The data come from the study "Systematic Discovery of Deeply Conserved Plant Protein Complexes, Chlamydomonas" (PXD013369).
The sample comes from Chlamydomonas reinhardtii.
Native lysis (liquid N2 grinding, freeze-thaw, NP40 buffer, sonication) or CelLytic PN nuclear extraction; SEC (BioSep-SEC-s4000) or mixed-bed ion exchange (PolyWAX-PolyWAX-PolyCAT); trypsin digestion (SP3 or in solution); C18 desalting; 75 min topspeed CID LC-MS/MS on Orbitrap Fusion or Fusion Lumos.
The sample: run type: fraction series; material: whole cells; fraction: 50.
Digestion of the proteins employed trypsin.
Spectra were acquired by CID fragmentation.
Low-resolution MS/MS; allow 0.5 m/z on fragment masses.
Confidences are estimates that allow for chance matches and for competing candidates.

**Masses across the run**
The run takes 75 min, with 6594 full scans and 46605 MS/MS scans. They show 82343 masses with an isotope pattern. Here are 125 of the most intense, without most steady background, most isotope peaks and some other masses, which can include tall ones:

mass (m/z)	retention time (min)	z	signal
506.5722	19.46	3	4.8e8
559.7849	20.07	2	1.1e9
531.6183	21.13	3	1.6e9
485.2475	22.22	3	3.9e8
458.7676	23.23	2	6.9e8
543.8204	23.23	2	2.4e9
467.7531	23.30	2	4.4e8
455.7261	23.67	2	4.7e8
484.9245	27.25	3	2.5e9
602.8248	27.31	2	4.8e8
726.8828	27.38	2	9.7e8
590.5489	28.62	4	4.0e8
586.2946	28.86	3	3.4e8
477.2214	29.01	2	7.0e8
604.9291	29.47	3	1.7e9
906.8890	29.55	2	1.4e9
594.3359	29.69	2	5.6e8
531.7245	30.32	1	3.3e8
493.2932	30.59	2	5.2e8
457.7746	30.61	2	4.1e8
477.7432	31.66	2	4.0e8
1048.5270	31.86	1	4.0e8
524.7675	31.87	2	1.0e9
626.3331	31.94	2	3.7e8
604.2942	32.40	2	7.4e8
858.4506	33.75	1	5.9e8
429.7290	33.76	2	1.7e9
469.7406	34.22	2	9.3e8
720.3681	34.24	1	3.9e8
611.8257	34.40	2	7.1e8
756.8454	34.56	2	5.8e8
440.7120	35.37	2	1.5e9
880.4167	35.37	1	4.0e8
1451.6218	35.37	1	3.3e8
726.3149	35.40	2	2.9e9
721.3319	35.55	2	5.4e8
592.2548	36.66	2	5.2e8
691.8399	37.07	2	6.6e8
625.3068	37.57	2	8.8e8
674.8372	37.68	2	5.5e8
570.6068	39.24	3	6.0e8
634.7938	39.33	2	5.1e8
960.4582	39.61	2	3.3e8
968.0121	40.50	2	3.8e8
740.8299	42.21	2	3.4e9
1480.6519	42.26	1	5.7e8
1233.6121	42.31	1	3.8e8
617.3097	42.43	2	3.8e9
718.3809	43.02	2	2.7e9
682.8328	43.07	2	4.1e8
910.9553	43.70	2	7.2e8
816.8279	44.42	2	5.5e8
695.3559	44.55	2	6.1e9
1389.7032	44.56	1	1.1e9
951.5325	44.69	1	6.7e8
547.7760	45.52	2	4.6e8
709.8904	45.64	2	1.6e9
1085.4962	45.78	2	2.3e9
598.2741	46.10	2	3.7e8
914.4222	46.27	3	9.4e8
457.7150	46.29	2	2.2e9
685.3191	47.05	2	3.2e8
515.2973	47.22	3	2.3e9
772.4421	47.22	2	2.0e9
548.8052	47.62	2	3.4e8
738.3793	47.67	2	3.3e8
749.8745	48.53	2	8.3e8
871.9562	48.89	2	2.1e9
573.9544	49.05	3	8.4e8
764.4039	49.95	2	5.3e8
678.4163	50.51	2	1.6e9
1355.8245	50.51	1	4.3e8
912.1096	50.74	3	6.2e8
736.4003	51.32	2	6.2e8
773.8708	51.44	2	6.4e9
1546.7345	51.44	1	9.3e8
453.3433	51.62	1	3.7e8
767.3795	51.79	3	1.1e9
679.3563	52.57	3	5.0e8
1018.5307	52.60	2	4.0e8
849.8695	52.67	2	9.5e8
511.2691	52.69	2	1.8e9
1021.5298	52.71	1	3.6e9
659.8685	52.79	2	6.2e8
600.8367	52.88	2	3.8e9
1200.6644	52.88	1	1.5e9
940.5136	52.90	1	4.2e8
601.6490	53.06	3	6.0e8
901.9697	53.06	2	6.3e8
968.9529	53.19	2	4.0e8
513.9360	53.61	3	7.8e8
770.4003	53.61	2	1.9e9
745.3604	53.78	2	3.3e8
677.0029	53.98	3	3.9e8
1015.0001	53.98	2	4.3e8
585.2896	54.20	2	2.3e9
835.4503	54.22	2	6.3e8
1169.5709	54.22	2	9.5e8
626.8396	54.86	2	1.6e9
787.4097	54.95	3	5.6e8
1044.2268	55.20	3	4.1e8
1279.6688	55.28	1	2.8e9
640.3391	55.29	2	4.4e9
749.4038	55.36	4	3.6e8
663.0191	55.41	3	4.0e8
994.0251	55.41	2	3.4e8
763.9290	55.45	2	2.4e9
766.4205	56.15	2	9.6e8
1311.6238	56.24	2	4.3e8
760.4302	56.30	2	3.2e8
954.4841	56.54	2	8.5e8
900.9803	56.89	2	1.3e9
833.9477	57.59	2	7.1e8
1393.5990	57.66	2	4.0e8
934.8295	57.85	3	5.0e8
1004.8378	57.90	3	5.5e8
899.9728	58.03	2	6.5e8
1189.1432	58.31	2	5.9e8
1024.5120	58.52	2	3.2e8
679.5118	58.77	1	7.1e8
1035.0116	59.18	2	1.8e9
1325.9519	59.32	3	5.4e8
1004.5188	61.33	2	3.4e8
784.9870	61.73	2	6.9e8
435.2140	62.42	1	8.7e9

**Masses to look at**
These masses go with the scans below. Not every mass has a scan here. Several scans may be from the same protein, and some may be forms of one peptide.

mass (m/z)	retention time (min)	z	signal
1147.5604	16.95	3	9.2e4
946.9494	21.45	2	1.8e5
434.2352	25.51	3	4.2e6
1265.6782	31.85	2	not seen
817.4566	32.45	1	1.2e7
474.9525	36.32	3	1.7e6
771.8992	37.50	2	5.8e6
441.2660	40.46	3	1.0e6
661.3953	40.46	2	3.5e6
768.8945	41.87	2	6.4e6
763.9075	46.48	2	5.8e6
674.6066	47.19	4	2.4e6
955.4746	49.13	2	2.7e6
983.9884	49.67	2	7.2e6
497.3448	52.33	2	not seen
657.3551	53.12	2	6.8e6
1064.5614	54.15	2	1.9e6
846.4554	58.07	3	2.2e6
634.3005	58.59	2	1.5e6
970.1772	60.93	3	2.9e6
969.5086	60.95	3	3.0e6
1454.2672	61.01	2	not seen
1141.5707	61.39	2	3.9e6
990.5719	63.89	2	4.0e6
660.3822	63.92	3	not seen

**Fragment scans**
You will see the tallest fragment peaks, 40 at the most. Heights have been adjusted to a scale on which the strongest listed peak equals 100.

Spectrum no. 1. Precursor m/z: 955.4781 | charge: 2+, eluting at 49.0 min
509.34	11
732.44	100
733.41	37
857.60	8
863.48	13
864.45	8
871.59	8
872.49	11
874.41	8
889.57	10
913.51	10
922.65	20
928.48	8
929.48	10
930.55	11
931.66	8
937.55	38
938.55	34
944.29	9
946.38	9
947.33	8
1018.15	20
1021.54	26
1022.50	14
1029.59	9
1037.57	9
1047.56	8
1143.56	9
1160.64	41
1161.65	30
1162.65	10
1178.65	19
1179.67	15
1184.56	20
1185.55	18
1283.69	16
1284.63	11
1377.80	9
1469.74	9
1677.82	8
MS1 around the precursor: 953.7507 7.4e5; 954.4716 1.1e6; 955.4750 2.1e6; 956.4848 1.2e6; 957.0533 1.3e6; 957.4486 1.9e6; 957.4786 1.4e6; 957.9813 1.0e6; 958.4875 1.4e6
Peaks accounted for: 732.44 -> y(6); 863.48 -> y(7) +M; 1021.54 -> y(9) +GT; 1184.56 -> y(10) +Y; 1283.69 -> y(11) +V; 1469.74 -> y(13) +SV; 889.57 -> b(9); 1047.56 -> b(11) +GT; 1178.65 -> b(12) +M; 871.59 -> b(9)-H2O; 872.49 -> b(9)-NH3; 928.48 -> b(10)-H2O; 929.48 -> b(10)-NH3; 1029.59 -> b(11)-H2O; 1160.64 -> b(12)-H2O; 733.41 -> y(6) isotope; 864.45 -> y(7) isotope; 1022.50 -> y(9) isotope; 1179.67 -> b(12) isotope; 1185.55 -> y(10) isotope; 1284.63 -> y(11) isotope
Candidate sequences: {"AGVNVSVVYGTMPPEAYR": "probable, 90%"}
Protein: coproporphyrinogen oxidase (Cpx1, Q9S7V1)

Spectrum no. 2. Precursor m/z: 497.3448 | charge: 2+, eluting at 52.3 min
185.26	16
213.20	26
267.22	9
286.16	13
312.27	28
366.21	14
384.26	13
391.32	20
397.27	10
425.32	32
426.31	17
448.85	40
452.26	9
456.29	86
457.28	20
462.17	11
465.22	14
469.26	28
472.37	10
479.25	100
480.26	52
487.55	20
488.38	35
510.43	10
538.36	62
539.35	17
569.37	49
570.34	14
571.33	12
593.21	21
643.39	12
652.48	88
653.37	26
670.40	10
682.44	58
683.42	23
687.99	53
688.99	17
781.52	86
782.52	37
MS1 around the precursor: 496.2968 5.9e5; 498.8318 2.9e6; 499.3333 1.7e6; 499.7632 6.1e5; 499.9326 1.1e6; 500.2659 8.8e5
Peaks accounted for: 456.29 -> y(4); 569.37 -> y(5) +L; 682.44 -> y(6) +L; 781.52 -> y(7) +V; 391.32 -> y(7)(2+); 213.20 -> b(2) +VL; 312.27 -> b(3) +V; 425.32 -> b(4) +L; 538.36 -> b(5) +L; 185.26 -> a(2); 397.27 -> a(4); 510.43 -> a(5); 488.38 -> parent-H2O(2+); 457.28 -> y(4) isotope; 539.35 -> b(5) isotope; 570.34 -> y(5) isotope; 683.42 -> y(6) isotope; 782.52 -> y(7) isotope
Candidate sequences: {"VLVLLPLAR": "confident, 99%"}
Protein: Uncharacterized protein (CHLRE_02g144010v5, A0A2K3E3Y4)

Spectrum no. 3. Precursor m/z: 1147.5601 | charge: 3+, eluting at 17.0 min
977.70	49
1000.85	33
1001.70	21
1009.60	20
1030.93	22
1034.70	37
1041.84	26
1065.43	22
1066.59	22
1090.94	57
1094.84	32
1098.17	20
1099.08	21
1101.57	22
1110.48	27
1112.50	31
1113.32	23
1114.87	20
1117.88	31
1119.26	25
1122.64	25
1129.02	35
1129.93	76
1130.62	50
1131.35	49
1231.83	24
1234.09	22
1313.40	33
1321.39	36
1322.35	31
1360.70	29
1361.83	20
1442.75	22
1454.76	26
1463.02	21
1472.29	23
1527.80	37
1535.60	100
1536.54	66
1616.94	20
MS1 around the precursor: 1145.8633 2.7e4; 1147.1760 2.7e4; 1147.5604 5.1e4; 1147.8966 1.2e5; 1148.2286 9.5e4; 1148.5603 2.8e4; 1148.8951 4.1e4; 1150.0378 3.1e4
Peaks accounted for: 1313.40 -> y(11); 977.70 -> y(16)(2+); 1041.84 -> y(17)(2+) +Q; 1231.83 -> b(10); 1000.85 -> b(16)(2+); 1129.02 -> b(18)(2+) +QQ
Candidate sequences: {"LVQQQHLQQQQQQQQQQQQQQGDQQPEK": "possible, 60%", "other": "possible, 40%"}
Protein: Uncharacterized protein (CHLRE_12g541100v5, A8IYV9), if the peptide is right

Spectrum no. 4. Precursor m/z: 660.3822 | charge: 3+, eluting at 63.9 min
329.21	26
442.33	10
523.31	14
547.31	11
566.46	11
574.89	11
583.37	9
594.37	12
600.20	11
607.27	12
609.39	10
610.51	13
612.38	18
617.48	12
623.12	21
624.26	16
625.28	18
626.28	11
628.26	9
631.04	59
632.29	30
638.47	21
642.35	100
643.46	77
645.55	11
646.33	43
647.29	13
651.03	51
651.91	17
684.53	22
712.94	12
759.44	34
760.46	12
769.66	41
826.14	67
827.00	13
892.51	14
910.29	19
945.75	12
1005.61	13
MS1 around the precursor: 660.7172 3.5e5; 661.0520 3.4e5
Peaks accounted for: 329.21 -> y(4); 442.33 -> y(5) +L; 612.38 -> y(7) +GL; 547.31 -> b(6); 646.33 -> b(7) +V; 759.44 -> b(8) +L; 684.53 -> b(14)(2+); 712.94 -> b(15)(2+) +G; 769.66 -> b(16)(2+) +L; 826.14 -> b(17)(2+) +L; 910.29 -> b(19)(2+) +PA; 945.75 -> b(20)(2+) +A; 594.37 -> y(7)-H2O; 628.26 -> b(7)-H2O; 647.29 -> b(7) isotope; 760.46 -> b(8) isotope
Candidate sequences: {"AFALSGVLPALQQAGLLPAAA": "probable, 90%"}
Protein: Uncharacterized protein (CHLRE_02g144010v5, A0A2K3E3Y4)

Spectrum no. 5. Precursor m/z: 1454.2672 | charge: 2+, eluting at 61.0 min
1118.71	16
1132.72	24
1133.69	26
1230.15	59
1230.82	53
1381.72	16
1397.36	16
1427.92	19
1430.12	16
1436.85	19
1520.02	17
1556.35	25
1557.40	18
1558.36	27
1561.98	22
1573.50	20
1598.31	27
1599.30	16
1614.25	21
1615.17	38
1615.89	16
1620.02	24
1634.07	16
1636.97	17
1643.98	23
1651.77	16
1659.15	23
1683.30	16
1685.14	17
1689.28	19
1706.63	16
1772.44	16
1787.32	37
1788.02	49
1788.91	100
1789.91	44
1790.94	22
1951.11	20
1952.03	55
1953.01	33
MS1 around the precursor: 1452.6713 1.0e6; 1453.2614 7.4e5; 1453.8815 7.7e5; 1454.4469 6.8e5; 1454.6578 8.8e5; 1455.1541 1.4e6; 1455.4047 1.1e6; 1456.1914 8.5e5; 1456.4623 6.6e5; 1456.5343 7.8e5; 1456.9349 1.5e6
Peaks accounted for: 1132.72 -> y(11); 1788.02 -> y(17); 1951.11 -> y(18) +Y; 1118.71 -> b(12); 1427.92 -> b(15)-H2O; 1643.98 -> b(17)-NH3
Candidate sequences: {"NVLSAGISGGVYPTEQSIGALALAITSC(cam)R selected as M+2": "unlikely, 35%", "TFTLERILSGAEADLAGMLRSANQVSR selected as M+1": "unlikely, 5%", "other": "possible, 60%"}
Protein: Uncharacterized protein (CHLRE_02g144010v5, A0A2K3E3Y4), if the peptide is right

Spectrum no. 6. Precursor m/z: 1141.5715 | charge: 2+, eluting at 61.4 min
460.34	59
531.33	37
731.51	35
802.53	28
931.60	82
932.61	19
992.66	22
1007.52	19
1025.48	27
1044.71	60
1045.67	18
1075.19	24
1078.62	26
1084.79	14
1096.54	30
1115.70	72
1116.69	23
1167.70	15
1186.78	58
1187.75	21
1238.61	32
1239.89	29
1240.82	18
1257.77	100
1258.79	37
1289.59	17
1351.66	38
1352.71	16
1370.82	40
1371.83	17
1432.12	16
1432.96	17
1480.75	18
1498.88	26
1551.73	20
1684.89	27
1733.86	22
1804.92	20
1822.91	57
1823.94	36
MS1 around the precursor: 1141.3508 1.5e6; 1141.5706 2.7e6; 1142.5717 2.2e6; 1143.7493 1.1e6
Peaks accounted for: 460.34 -> y(4); 531.33 -> y(5) +A; 731.51 -> y(7) +SL; 802.53 -> y(8) +A; 931.60 -> y(9) +E; 1044.71 -> y(10) +I; 1115.70 -> y(11) +A; 1186.78 -> y(12) +A; 1257.77 -> y(13) +A; 1370.82 -> y(14) +I; 1498.88 -> y(15) +Q; 1684.89 -> y(17) +GE; 1025.48 -> b(9); 1096.54 -> b(10) +A; 1167.70 -> b(11) +A; 1238.61 -> b(12) +A; 1351.66 -> b(13) +I; 1480.75 -> b(14) +E; 1551.73 -> b(15) +A; 1822.91 -> b(18) +SLA; 1007.52 -> b(9)-H2O; 1078.62 -> b(10)-H2O; 1733.86 -> b(17)-H2O; 1804.92 -> b(18)-H2O; 932.61 -> y(9) isotope; 1045.67 -> y(10) isotope; 1116.69 -> y(11) isotope; 1187.75 -> y(12) isotope; 1258.79 -> y(13) isotope; 1352.71 -> b(13) isotope; 1371.83 -> y(14) isotope; 1823.94 -> b(18) isotope
Candidate sequences: {"FGETYGEQIAAAIEASLAPSTR": "confident, 99%"}
Protein: Ribosomal RNA-processing protein 42 (CHLRE_03g188200v5, A0A2K3DY78)

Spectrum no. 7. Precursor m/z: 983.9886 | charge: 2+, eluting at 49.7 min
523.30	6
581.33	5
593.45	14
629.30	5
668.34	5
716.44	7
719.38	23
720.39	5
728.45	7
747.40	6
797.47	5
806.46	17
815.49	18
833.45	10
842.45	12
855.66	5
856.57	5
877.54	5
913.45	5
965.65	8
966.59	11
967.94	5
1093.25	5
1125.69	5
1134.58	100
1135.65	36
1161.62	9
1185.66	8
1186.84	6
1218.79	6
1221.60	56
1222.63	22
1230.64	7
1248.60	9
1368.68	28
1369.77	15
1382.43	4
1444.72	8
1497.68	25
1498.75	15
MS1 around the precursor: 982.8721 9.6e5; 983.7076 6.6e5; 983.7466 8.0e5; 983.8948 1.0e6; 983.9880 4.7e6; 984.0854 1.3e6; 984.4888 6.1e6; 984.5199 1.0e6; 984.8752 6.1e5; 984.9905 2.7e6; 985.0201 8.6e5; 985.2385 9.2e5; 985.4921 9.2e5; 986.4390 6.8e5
Peaks accounted for: 523.30 -> y(4); 719.38 -> y(6) +PV; 806.46 -> y(7) +S; 877.54 -> y(8) +A; 1134.58 -> y(10) +PC(cam); 1221.60 -> y(11) +S; 1368.68 -> y(12) +F; 1497.68 -> y(13) +E; 833.45 -> b(8); 1161.62 -> b(11) +PC(cam)A; 1248.60 -> b(12) +S; 1444.72 -> b(14) +PV; 581.33 -> b(6)-H2O; 728.45 -> b(7)-H2O; 815.49 -> b(8)-H2O; 913.45 -> b(9)-NH3; 1230.64 -> b(12)-H2O; 720.39 -> y(6) isotope; 1135.65 -> y(10) isotope; 1222.63 -> y(11) isotope; 1369.77 -> y(12) isotope; 1498.75 -> y(13) isotope
Candidate sequences: {"LGVTVEFSPC(cam)ASPVYQGR": "probable, 90%"}
Protein: Ribosomal RNA-processing protein 42 (CHLRE_03g188200v5, A0A2K3DY78)

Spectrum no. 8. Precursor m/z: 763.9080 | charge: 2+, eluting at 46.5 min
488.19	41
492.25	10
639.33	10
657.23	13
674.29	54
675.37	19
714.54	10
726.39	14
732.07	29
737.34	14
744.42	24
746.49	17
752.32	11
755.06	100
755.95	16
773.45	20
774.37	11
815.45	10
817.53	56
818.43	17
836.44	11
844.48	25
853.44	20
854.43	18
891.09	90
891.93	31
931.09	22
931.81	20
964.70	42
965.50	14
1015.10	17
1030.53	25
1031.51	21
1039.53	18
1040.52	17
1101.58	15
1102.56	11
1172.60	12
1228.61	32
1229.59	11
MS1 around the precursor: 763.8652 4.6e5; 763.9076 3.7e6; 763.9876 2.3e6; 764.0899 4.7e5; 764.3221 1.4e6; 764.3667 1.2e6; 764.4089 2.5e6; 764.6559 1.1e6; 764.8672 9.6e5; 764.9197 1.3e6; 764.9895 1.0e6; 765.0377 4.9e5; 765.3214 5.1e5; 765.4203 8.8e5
Peaks accounted for: 488.19 -> y(4); 674.29 -> y(5) +W; 773.45 -> y(6) +V; 844.48 -> y(7) +A; 1030.53 -> y(9) +GE; 1101.58 -> y(10) +A; 1172.60 -> y(11) +A; 853.44 -> b(9); 1039.53 -> b(10) +W; 737.34 -> b(8)-NH3; 836.44 -> b(9)-NH3; 726.39 -> a(8); 755.06 -> parent-H2O(2+); 675.37 -> y(5) isotope; 774.37 -> y(6) isotope; 1031.51 -> y(9) isotope; 1102.56 -> y(10) isotope
Candidate sequences: {"QLLAAGEAVWGQQR": "confident, 99%"}
Protein: Uncharacterized protein (CHLRE_02g144010v5, A0A2K3E3Y4)

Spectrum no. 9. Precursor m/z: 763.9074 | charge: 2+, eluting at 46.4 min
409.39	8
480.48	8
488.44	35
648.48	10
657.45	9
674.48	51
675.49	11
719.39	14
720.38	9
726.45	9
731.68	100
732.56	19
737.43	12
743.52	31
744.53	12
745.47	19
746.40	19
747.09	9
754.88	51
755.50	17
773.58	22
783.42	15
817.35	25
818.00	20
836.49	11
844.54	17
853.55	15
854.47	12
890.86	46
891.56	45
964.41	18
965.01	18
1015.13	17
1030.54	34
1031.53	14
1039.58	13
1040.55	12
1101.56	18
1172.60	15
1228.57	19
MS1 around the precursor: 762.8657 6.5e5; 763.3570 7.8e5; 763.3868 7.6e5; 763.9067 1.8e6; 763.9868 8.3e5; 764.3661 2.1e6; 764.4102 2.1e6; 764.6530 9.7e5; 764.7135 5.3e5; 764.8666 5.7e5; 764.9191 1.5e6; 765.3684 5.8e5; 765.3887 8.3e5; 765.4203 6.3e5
Same precursor as scan 8 and at about the same time. Recurring here: scan 8's b(10), y(4), y(5), y(6), y(7), y(9), y(10) and y(11).
Peaks accounted for: 488.44 -> y(4); 674.48 -> y(5) +W; 773.58 -> y(6) +V; 844.54 -> y(7) +A; 1030.54 -> y(9) +GE; 1101.56 -> y(10) +A; 1172.60 -> y(11) +A; 853.55 -> b(9); 1039.58 -> b(10) +W; 657.45 -> y(5)-NH3; 409.39 -> b(4)-NH3; 480.48 -> b(5)-NH3; 737.43 -> b(8)-NH3; 836.49 -> b(9)-NH3; 754.88 -> parent-H2O(2+); 675.49 -> y(5) isotope; 1031.53 -> y(9) isotope
Candidate sequences: {"QLLAAGEAVWGQQR": "confident, 99%"}
Protein: Uncharacterized protein (CHLRE_02g144010v5, A0A2K3E3Y4)

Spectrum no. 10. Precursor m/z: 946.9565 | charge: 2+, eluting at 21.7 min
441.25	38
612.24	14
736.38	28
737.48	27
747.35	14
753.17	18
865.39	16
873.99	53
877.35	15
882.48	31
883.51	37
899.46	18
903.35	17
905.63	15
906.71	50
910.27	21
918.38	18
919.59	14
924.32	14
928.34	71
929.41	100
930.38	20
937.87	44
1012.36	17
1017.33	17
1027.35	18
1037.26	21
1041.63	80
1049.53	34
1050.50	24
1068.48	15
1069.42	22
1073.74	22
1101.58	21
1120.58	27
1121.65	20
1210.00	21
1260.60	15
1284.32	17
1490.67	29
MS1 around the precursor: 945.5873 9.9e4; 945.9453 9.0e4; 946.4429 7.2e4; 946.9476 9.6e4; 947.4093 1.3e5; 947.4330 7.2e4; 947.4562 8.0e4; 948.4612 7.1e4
Peaks accounted for: -
Candidate sequences: none found

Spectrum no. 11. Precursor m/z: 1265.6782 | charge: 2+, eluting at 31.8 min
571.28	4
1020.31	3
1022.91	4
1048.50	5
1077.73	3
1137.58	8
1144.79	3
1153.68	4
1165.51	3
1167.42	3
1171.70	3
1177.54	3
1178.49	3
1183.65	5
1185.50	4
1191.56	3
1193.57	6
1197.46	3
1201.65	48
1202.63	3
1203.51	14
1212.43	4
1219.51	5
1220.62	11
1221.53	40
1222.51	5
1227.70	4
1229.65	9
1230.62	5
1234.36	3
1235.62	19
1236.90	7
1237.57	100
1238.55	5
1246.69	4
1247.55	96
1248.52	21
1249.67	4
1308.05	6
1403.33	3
Peaks accounted for: -
Candidate sequences: no confident match

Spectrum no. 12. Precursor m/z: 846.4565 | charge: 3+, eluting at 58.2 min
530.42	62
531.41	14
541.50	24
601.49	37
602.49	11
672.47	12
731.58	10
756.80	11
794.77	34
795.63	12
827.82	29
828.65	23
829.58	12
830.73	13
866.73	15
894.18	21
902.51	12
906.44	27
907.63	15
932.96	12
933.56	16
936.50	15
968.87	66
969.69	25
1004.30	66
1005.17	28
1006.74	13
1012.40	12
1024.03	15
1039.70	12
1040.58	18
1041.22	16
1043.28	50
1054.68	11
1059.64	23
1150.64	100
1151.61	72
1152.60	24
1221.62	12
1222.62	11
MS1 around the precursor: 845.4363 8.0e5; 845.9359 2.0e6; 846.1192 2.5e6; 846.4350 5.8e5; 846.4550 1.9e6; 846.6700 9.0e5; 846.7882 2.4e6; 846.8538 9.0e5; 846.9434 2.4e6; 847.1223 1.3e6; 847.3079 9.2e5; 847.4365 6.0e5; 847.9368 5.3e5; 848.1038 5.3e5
Peaks accounted for: 530.42 -> y(4); 601.49 -> y(5) +A; 672.47 -> y(6) +A; 1006.74 -> b(10); 1150.64 -> b(12) +GS; 932.96 -> b(18)(2+); 968.87 -> b(19)(2+) +A; 1004.30 -> b(20)(2+) +A; 531.41 -> y(4) isotope; 602.49 -> y(5) isotope; 1151.61 -> b(12) isotope
Candidate sequences: {"VPLVVTVAQVGSQC(cam)VVDLAAPEER selected as M+1": "probable, 90%"}
Protein: Ribosomal RNA-processing protein 42 (CHLRE_03g188200v5, A0A2K3DY78)

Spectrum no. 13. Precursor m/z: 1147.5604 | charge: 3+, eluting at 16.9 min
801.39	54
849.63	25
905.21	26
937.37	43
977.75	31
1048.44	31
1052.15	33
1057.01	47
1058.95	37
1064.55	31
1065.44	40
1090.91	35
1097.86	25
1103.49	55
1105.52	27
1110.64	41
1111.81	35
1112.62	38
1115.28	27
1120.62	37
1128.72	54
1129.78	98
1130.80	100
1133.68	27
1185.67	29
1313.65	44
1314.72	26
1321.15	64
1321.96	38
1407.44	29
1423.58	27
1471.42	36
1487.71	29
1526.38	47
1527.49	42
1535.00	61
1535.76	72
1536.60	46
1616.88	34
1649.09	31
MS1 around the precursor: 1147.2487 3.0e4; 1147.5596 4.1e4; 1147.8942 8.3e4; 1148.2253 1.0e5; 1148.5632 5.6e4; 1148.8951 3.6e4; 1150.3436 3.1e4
Peaks accounted for: 801.39 -> y(7); 1185.67 -> y(10) +QQQ; 1313.65 -> y(11) +Q; 849.63 -> y(14)(2+) +QQQ; 977.75 -> y(16)(2+) +QQ; 1105.52 -> y(18)(2+) +QQ; 1103.49 -> b(9); 1487.71 -> b(12) +QQQ; 1064.55 -> b(17)(2+); 1128.72 -> b(18)(2+) +Q; 1535.00 -> b(25)(2+); 1423.58 -> y(12)-H2O; 905.21 -> y(15)-NH3(2+); 1314.72 -> y(11) isotope
Candidate sequences: {"LVQQQHLQQQQQQQQQQQQQQGDQQPEK": "probable, 90%"}
Protein: Uncharacterized protein (CHLRE_12g541100v5, A8IYV9)

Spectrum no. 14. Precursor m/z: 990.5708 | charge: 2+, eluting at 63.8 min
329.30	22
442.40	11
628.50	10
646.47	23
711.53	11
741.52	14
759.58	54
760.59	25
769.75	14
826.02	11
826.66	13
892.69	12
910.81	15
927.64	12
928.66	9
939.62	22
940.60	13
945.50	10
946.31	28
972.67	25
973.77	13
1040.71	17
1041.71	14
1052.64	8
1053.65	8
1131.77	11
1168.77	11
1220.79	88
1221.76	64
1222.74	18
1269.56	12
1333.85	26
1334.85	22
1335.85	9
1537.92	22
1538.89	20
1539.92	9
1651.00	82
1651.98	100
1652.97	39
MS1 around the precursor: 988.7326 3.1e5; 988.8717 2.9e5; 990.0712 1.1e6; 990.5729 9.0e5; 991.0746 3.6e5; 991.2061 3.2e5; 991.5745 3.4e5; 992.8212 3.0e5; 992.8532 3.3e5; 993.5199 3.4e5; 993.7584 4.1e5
Peaks accounted for: 329.30 -> y(4); 442.40 -> y(5) +L; 939.62 -> y(10); 1052.64 -> y(11) +L; 1220.79 -> y(13) +PA; 1333.85 -> y(14) +L; 646.47 -> b(7); 759.58 -> b(8) +L; 927.64 -> b(10) +PA; 1040.71 -> b(11) +L; 1168.77 -> b(12) +Q; 1537.92 -> b(16); 1651.00 -> b(17) +L; 628.50 -> b(7)-H2O; 741.52 -> b(8)-H2O; 760.59 -> b(8) isotope; 928.66 -> b(10) isotope; 940.60 -> y(10) isotope; 1041.71 -> b(11) isotope; 1221.76 -> y(13) isotope; 1334.85 -> y(14) isotope; 1538.89 -> b(16) isotope; 1651.98 -> b(17) isotope
Candidate sequences: {"AFALSGVLPALQQAGLLPAAA selected as M+1": "probable, 90%"}
Protein: Uncharacterized protein (CHLRE_02g144010v5, A0A2K3E3Y4)

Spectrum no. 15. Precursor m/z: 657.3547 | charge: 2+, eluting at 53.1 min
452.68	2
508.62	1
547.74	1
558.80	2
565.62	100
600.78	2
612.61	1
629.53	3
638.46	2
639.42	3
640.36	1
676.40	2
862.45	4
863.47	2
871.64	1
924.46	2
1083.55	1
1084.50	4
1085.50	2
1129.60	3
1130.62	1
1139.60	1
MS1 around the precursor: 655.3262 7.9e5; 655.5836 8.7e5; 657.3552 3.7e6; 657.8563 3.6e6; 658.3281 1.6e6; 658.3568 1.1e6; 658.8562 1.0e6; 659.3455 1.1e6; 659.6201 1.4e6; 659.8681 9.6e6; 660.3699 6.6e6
Peaks accounted for: 862.45 -> y(6); 1129.60 -> y(9) +PGL; 565.62 -> y(9)(2+); 1139.60 -> b(10); 863.47 -> y(6) isotope; 1130.62 -> y(9) isotope
Candidate sequences: {"LAPGLWEQIMR": "confident, 99%"}
Protein: Ribosomal RNA-processing protein 42 (CHLRE_03g188200v5, A0A2K3DY78)

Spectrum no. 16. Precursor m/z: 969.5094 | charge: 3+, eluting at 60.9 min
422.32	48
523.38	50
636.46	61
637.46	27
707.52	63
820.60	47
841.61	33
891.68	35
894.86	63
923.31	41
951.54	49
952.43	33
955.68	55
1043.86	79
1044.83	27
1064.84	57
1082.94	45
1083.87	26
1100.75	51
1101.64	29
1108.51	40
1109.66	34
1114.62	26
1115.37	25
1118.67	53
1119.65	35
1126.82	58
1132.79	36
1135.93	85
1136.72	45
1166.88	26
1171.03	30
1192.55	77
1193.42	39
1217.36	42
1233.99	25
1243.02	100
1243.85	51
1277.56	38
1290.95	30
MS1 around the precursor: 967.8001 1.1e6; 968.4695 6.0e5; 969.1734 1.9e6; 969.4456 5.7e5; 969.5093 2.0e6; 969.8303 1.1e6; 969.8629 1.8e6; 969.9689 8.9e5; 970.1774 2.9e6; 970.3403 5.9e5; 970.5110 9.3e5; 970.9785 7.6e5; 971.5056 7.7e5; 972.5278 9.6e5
Peaks accounted for: 422.32 -> y(3) +SC(cam)R; 523.38 -> y(4) +T; 636.46 -> y(5) +I; 707.52 -> y(6) +A; 820.60 -> y(7) +L; 891.68 -> y(8) +A; 1132.79 -> y(11) +GAL; 894.86 -> y(17)(2+); 1082.94 -> y(21)(2+); 955.68 -> b(11); 1118.67 -> b(12) +Y; 951.54 -> b(20)(2+); 1043.86 -> b(22)(2+) +LA; 1135.93 -> b(24)(2+) +LA; 1192.55 -> b(25)(2+) +I; 1243.02 -> b(26)(2+) +T; 1233.99 -> b(26)-H2O(2+); 1277.56 -> b(27)-H2O(2+); 1119.65 -> b(12) isotope
Candidate sequences: {"NVLSAGISGGVYPTEQSIGALALAITSC(cam)R selected as M+1": "likely, 65%", "NVLSAGISGGVYPTEQ(deam)SIGALALAITSC(cam)R": "unlikely, 25%"}
Protein: Uncharacterized protein (CHLRE_02g144010v5, A0A2K3E3Y4)

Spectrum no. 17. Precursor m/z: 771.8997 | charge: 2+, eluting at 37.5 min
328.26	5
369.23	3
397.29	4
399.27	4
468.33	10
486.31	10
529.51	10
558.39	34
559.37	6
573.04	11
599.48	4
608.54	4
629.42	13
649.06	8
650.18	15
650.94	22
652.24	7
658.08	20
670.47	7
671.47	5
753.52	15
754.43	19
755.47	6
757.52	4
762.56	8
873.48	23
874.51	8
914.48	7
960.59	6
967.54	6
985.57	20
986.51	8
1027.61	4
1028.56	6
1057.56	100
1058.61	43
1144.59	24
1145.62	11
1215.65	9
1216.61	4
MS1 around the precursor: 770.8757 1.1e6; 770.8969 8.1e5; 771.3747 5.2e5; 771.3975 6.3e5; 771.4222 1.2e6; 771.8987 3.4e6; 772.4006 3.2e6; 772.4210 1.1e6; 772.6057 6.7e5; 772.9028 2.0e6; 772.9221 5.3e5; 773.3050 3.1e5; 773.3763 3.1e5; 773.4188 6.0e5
Peaks accounted for: 558.39 -> y(5); 629.42 -> y(6) +A; 873.48 -> y(8) +PF; 960.59 -> y(9) +S; 1057.56 -> y(10) +P; 529.51 -> y(10)(2+); 1144.59 -> y(11) +S; 573.04 -> y(11)(2+); 1215.65 -> y(12) +A; 608.54 -> y(12)(2+); 658.08 -> y(13)(2+) +V; 328.26 -> b(3) +VEV; 399.27 -> b(4) +A; 486.31 -> b(5) +S; 670.47 -> b(7) +PS; 914.48 -> b(9) +PF; 985.57 -> b(10) +A; 599.48 -> y(12)-H2O(2+); 649.06 -> y(13)-H2O(2+); 468.33 -> b(5)-H2O; 652.24 -> b(7)-H2O; 967.54 -> b(10)-H2O; 559.37 -> y(5) isotope; 874.51 -> y(8) isotope; 986.51 -> b(10) isotope; 1058.61 -> y(10) isotope; 1145.62 -> y(11) isotope; 1216.61 -> y(12) isotope
Candidate sequences: {"VEVASPSPFAPTQGR": "confident, 99%"}
Protein: Ribosomal RNA-processing protein 42 (CHLRE_03g188200v5, A0A2K3DY78)

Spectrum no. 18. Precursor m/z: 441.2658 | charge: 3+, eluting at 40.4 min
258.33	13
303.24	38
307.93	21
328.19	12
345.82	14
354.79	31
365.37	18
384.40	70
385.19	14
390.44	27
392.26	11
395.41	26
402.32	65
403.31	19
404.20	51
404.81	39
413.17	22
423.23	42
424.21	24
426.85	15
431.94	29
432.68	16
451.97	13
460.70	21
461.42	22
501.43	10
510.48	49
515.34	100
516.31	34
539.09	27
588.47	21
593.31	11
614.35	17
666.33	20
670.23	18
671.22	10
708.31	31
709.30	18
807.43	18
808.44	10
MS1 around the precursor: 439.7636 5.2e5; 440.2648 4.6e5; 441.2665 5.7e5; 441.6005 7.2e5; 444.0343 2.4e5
Peaks accounted for: 303.24 -> y(3) +GVK; 402.32 -> y(4) +V; 515.34 -> y(5) +I; 258.33 -> y(5)(2+); 614.35 -> y(6) +V; 307.93 -> y(6)(2+); 365.37 -> y(7)(2+) +D; 593.31 -> b(6); 708.31 -> b(7) +D; 354.79 -> b(7)(2+); 807.43 -> b(8) +V; 404.20 -> b(8)(2+); 460.70 -> b(9)(2+) +I; 510.48 -> b(10)(2+) +V; 539.09 -> b(11)(2+) +G; 588.47 -> b(12)(2+) +V; 384.40 -> y(4)-H2O; 345.82 -> b(7)-H2O(2+); 395.41 -> b(8)-H2O(2+); 501.43 -> b(10)-H2O(2+); 403.31 -> y(4) isotope; 516.31 -> y(5) isotope; 709.30 -> b(7) isotope; 808.44 -> b(8) isotope
Candidate sequences: {"LHIGATDVIVGVK": "confident, 99%"}
Protein: Ribosomal RNA-processing protein 42 (CHLRE_03g188200v5, A0A2K3DY78)

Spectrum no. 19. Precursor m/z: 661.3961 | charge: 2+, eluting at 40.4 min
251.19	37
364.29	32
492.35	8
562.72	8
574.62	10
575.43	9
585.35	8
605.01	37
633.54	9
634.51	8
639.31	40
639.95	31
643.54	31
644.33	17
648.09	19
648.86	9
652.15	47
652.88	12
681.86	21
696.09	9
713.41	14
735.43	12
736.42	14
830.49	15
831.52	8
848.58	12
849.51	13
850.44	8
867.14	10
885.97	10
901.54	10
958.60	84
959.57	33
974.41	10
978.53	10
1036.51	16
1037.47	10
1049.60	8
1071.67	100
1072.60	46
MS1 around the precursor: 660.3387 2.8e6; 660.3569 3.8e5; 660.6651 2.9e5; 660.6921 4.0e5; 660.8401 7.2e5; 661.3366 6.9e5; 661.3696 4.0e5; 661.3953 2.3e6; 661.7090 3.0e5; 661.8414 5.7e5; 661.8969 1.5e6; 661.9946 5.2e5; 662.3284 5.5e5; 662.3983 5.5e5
Peaks accounted for: 830.49 -> y(8); 901.54 -> y(9) +A; 958.60 -> y(10) +G; 1071.67 -> y(11) +I; 605.01 -> y(12)(2+) +H; 251.19 -> b(2) +LH; 364.29 -> b(3) +I; 492.35 -> b(5) +GA; 652.15 -> parent-H2O(2+); 831.52 -> y(8) isotope; 959.57 -> y(10) isotope; 1072.60 -> y(11) isotope
Candidate sequences: {"LHIGATDVIVGVK": "probable, 90%"}
Protein: Ribosomal RNA-processing protein 42 (CHLRE_03g188200v5, A0A2K3DY78)

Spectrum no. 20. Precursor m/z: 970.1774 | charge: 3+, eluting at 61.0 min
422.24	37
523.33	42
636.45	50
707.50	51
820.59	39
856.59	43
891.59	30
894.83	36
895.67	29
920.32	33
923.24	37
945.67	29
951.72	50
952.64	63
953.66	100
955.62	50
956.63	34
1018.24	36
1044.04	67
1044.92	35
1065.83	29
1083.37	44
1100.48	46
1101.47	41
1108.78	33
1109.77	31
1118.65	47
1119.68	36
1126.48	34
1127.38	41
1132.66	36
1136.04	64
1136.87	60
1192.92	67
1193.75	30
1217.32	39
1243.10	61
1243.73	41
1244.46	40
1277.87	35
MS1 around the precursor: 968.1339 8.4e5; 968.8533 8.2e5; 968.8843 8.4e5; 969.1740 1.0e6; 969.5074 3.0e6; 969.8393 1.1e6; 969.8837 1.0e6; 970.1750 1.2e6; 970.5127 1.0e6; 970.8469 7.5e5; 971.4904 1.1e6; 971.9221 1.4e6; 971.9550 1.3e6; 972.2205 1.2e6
Peaks accounted for: 422.24 -> y(3) +SC(cam)R; 523.33 -> y(4) +T; 636.45 -> y(5) +I; 707.50 -> y(6) +A; 820.59 -> y(7) +L; 891.59 -> y(8) +A; 1132.66 -> y(11) +GAL; 1083.37 -> y(21)(2+); 856.59 -> b(10); 955.62 -> b(11) +V; 1118.65 -> b(12) +Y; 1044.04 -> b(22)(2+); 1192.92 -> b(25)(2+) +LAI; 956.63 -> b(11) isotope; 1119.68 -> b(12) isotope
Candidate sequences: {"NVLSAGISGGVYPTEQ(deam)SIGALALAITSC(cam)R selected as M+2": "possible, 55%", "N(deam)VLSAGISGGVYPTEQSIGALALAITSC(cam)R selected as M+2": "unlikely, 20%", "NVLSAGISGGVYPTEQSIGALALAITSC(cam)R selected as M+3": "unlikely, 15%"}
Protein: Uncharacterized protein (CHLRE_02g144010v5, A0A2K3E3Y4)

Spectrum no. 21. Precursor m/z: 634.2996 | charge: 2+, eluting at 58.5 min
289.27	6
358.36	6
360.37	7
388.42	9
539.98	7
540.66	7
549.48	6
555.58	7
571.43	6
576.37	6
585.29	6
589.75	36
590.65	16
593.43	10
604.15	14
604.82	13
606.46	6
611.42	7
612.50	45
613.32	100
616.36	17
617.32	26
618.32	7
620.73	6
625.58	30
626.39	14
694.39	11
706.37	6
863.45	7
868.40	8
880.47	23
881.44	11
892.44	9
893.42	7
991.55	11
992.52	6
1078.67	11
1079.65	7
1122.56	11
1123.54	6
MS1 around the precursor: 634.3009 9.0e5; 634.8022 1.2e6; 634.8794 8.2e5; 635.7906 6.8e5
Peaks accounted for: -
Candidate sequences: unknown

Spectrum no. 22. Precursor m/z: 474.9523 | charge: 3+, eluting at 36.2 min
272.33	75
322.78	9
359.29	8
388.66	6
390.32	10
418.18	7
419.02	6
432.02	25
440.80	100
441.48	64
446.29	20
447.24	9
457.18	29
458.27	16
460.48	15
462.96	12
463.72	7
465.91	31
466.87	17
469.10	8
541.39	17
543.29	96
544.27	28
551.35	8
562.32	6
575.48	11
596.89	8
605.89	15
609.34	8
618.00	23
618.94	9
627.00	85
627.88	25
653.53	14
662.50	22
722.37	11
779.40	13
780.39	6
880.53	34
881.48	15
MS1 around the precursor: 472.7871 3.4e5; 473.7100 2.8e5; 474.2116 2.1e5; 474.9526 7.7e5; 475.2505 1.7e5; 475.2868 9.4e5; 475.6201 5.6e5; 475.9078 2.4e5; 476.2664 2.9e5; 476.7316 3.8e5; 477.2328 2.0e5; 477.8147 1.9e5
Peaks accounted for: -
Candidate sequences: no peptide assigned

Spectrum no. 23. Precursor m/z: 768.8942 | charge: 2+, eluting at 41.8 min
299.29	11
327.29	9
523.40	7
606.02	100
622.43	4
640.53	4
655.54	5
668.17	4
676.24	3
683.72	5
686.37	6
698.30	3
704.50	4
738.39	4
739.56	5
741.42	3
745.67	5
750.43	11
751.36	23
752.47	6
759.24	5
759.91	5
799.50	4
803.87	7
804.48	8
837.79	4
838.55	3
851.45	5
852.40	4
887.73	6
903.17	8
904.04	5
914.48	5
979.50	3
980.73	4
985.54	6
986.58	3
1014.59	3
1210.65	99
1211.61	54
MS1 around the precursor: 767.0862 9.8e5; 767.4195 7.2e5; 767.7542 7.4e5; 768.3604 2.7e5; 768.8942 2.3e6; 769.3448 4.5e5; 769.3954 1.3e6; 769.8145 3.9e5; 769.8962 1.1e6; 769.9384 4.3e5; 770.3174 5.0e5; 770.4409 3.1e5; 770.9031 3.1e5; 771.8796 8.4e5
Peaks accounted for: 523.40 -> y(4); 686.37 -> y(5) +Y; 799.50 -> y(6) +L; 914.48 -> y(7) +D; 985.54 -> y(8) +A; 1210.65 -> y(10) +PQ; 606.02 -> y(10)(2+); 655.54 -> y(11)(2+) +V; 327.29 -> b(4); 738.39 -> b(8); 851.45 -> b(9) +L; 1014.59 -> b(10) +Y; 299.29 -> a(4); 759.91 -> parent-H2O(2+); 1211.61 -> y(10) isotope
Candidate sequences: {"AVGVPQADLYYQGR": "confident, 99%"}
Protein: Uncharacterized protein (CHLRE_02g144010v5, A0A2K3E3Y4)

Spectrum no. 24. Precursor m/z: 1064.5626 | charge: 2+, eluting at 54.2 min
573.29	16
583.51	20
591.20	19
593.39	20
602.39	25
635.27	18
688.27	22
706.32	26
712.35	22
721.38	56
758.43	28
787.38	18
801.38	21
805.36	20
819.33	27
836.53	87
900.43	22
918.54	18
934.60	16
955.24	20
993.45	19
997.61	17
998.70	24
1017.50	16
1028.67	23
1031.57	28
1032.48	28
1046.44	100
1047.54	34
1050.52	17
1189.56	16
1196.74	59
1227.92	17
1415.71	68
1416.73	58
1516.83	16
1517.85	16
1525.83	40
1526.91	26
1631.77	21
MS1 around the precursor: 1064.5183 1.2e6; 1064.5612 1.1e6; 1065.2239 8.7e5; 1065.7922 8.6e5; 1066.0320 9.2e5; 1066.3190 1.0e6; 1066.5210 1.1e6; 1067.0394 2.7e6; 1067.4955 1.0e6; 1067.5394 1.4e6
Peaks accounted for: 602.39 -> y(7); 758.43 -> y(8) +R; 1031.57 -> y(10) +SW; 1189.56 -> y(12) +GT; 1415.71 -> y(14) +PE; 1516.83 -> y(15) +T; 1631.77 -> y(16) +D; 712.35 -> b(7); 1525.83 -> b(14); 955.24 -> b(19)(2+); 998.70 -> b(20)(2+) +S; 593.39 -> b(6)-H2O; 1416.73 -> y(14) isotope; 1517.85 -> y(15) isotope; 1526.91 -> b(14) isotope
Candidate sequences: {"GVLLLDTPEGTSWRPGSAASL selected as M+1": "probable, 90%"}
Protein: cysteine--tRNA ligase (CHLRE_01g069472v5, A0A2K3E8I8)

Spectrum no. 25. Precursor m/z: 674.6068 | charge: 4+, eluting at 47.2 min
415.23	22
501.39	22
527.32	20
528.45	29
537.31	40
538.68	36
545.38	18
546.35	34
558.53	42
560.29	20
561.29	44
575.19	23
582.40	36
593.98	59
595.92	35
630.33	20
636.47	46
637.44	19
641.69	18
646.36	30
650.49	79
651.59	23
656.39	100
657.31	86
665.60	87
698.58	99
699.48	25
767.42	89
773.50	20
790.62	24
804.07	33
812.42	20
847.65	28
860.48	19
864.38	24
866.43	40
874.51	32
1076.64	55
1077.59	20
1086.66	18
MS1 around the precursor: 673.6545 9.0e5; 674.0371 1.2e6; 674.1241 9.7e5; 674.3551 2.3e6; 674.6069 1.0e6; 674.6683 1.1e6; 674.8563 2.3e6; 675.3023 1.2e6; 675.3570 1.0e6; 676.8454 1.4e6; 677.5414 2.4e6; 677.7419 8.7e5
Peaks accounted for: -
Candidate sequences: unknown

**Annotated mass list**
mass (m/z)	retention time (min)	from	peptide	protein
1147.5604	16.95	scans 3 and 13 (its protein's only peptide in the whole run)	LVQQQHLQQQQQQQQQQQQQQGDQQPEK	Uncharacterized protein (A8IYV9) (rests on one peptide)
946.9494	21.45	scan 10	unknown	-
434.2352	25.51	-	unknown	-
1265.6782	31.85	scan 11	unknown	-
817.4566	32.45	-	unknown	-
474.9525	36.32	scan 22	unknown	-
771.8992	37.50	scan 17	VEVASPSPFAPTQGR	Ribosomal RNA-processing protein 42 (A0A2K3DY78)
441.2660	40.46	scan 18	LHIGATDVIVGVK	Ribosomal RNA-processing protein 42 (A0A2K3DY78)
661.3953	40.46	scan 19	LHIGATDVIVGVK	Ribosomal RNA-processing protein 42 (A0A2K3DY78)
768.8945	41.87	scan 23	AVGVPQADLYYQGR	Uncharacterized protein (A0A2K3E3Y4)
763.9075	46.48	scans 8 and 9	QLLAAGEAVWGQQR	Uncharacterized protein (A0A2K3E3Y4)
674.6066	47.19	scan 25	unknown	-
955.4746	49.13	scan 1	AGVNVSVVYGTMPPEAYR	Cpx1
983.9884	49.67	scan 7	LGVTVEFSPC(cam)ASPVYQGR	Ribosomal RNA-processing protein 42 (A0A2K3DY78)
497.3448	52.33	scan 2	VLVLLPLAR	Uncharacterized protein (A0A2K3E3Y4)
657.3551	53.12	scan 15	LAPGLWEQIMR	Ribosomal RNA-processing protein 42 (A0A2K3DY78)
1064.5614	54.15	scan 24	GVLLLDTPEGTSWRPGSAASL selected as M+1	cysteine--tRNA ligase (A0A2K3E8I8)
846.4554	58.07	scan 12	VPLVVTVAQVGSQC(cam)VVDLAAPEER selected as M+1	Ribosomal RNA-processing protein 42 (A0A2K3DY78)
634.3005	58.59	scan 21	unknown	-
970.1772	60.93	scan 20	NVLSAGISGGVYPTEQ(deam)SIGALALAITSC(cam)R selected as M+2 (uncertain)	Uncharacterized protein (A0A2K3E3Y4)
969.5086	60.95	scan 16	NVLSAGISGGVYPTEQSIGALALAITSC(cam)R selected as M+1 (uncertain)	Uncharacterized protein (A0A2K3E3Y4)
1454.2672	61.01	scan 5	NVLSAGISGGVYPTEQSIGALALAITSC(cam)R selected as M+2 (only a guess)	Uncharacterized protein (A0A2K3E3Y4), if the peptide is right
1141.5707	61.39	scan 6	FGETYGEQIAAAIEASLAPSTR	Ribosomal RNA-processing protein 42 (A0A2K3DY78)
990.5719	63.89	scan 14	AFALSGVLPALQQAGLLPAAA selected as M+1	Uncharacterized protein (A0A2K3E3Y4)
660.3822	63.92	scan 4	AFALSGVLPALQQAGLLPAAA	Uncharacterized protein (A0A2K3E3Y4)

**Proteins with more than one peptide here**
- Scans 2, 4, 8, 9, 14, 16, 20 and 23: 5 peptides of Uncharacterized protein (CHLRE_02g144010v5, A0A2K3E3Y4). These scans cover residues 248-261, 352-380, 386-399, 404-412 and 526-546 of its 546 residues. Scan 5 may belong here too.
- Scans 6, 7, 12, 15, 17, 18 and 19: 6 peptides of Ribosomal RNA-processing protein 42 (CHLRE_03g188200v5, A0A2K3DY78). These scans cover residues 20-87, 205-228 and 270-280 of its 287 residues.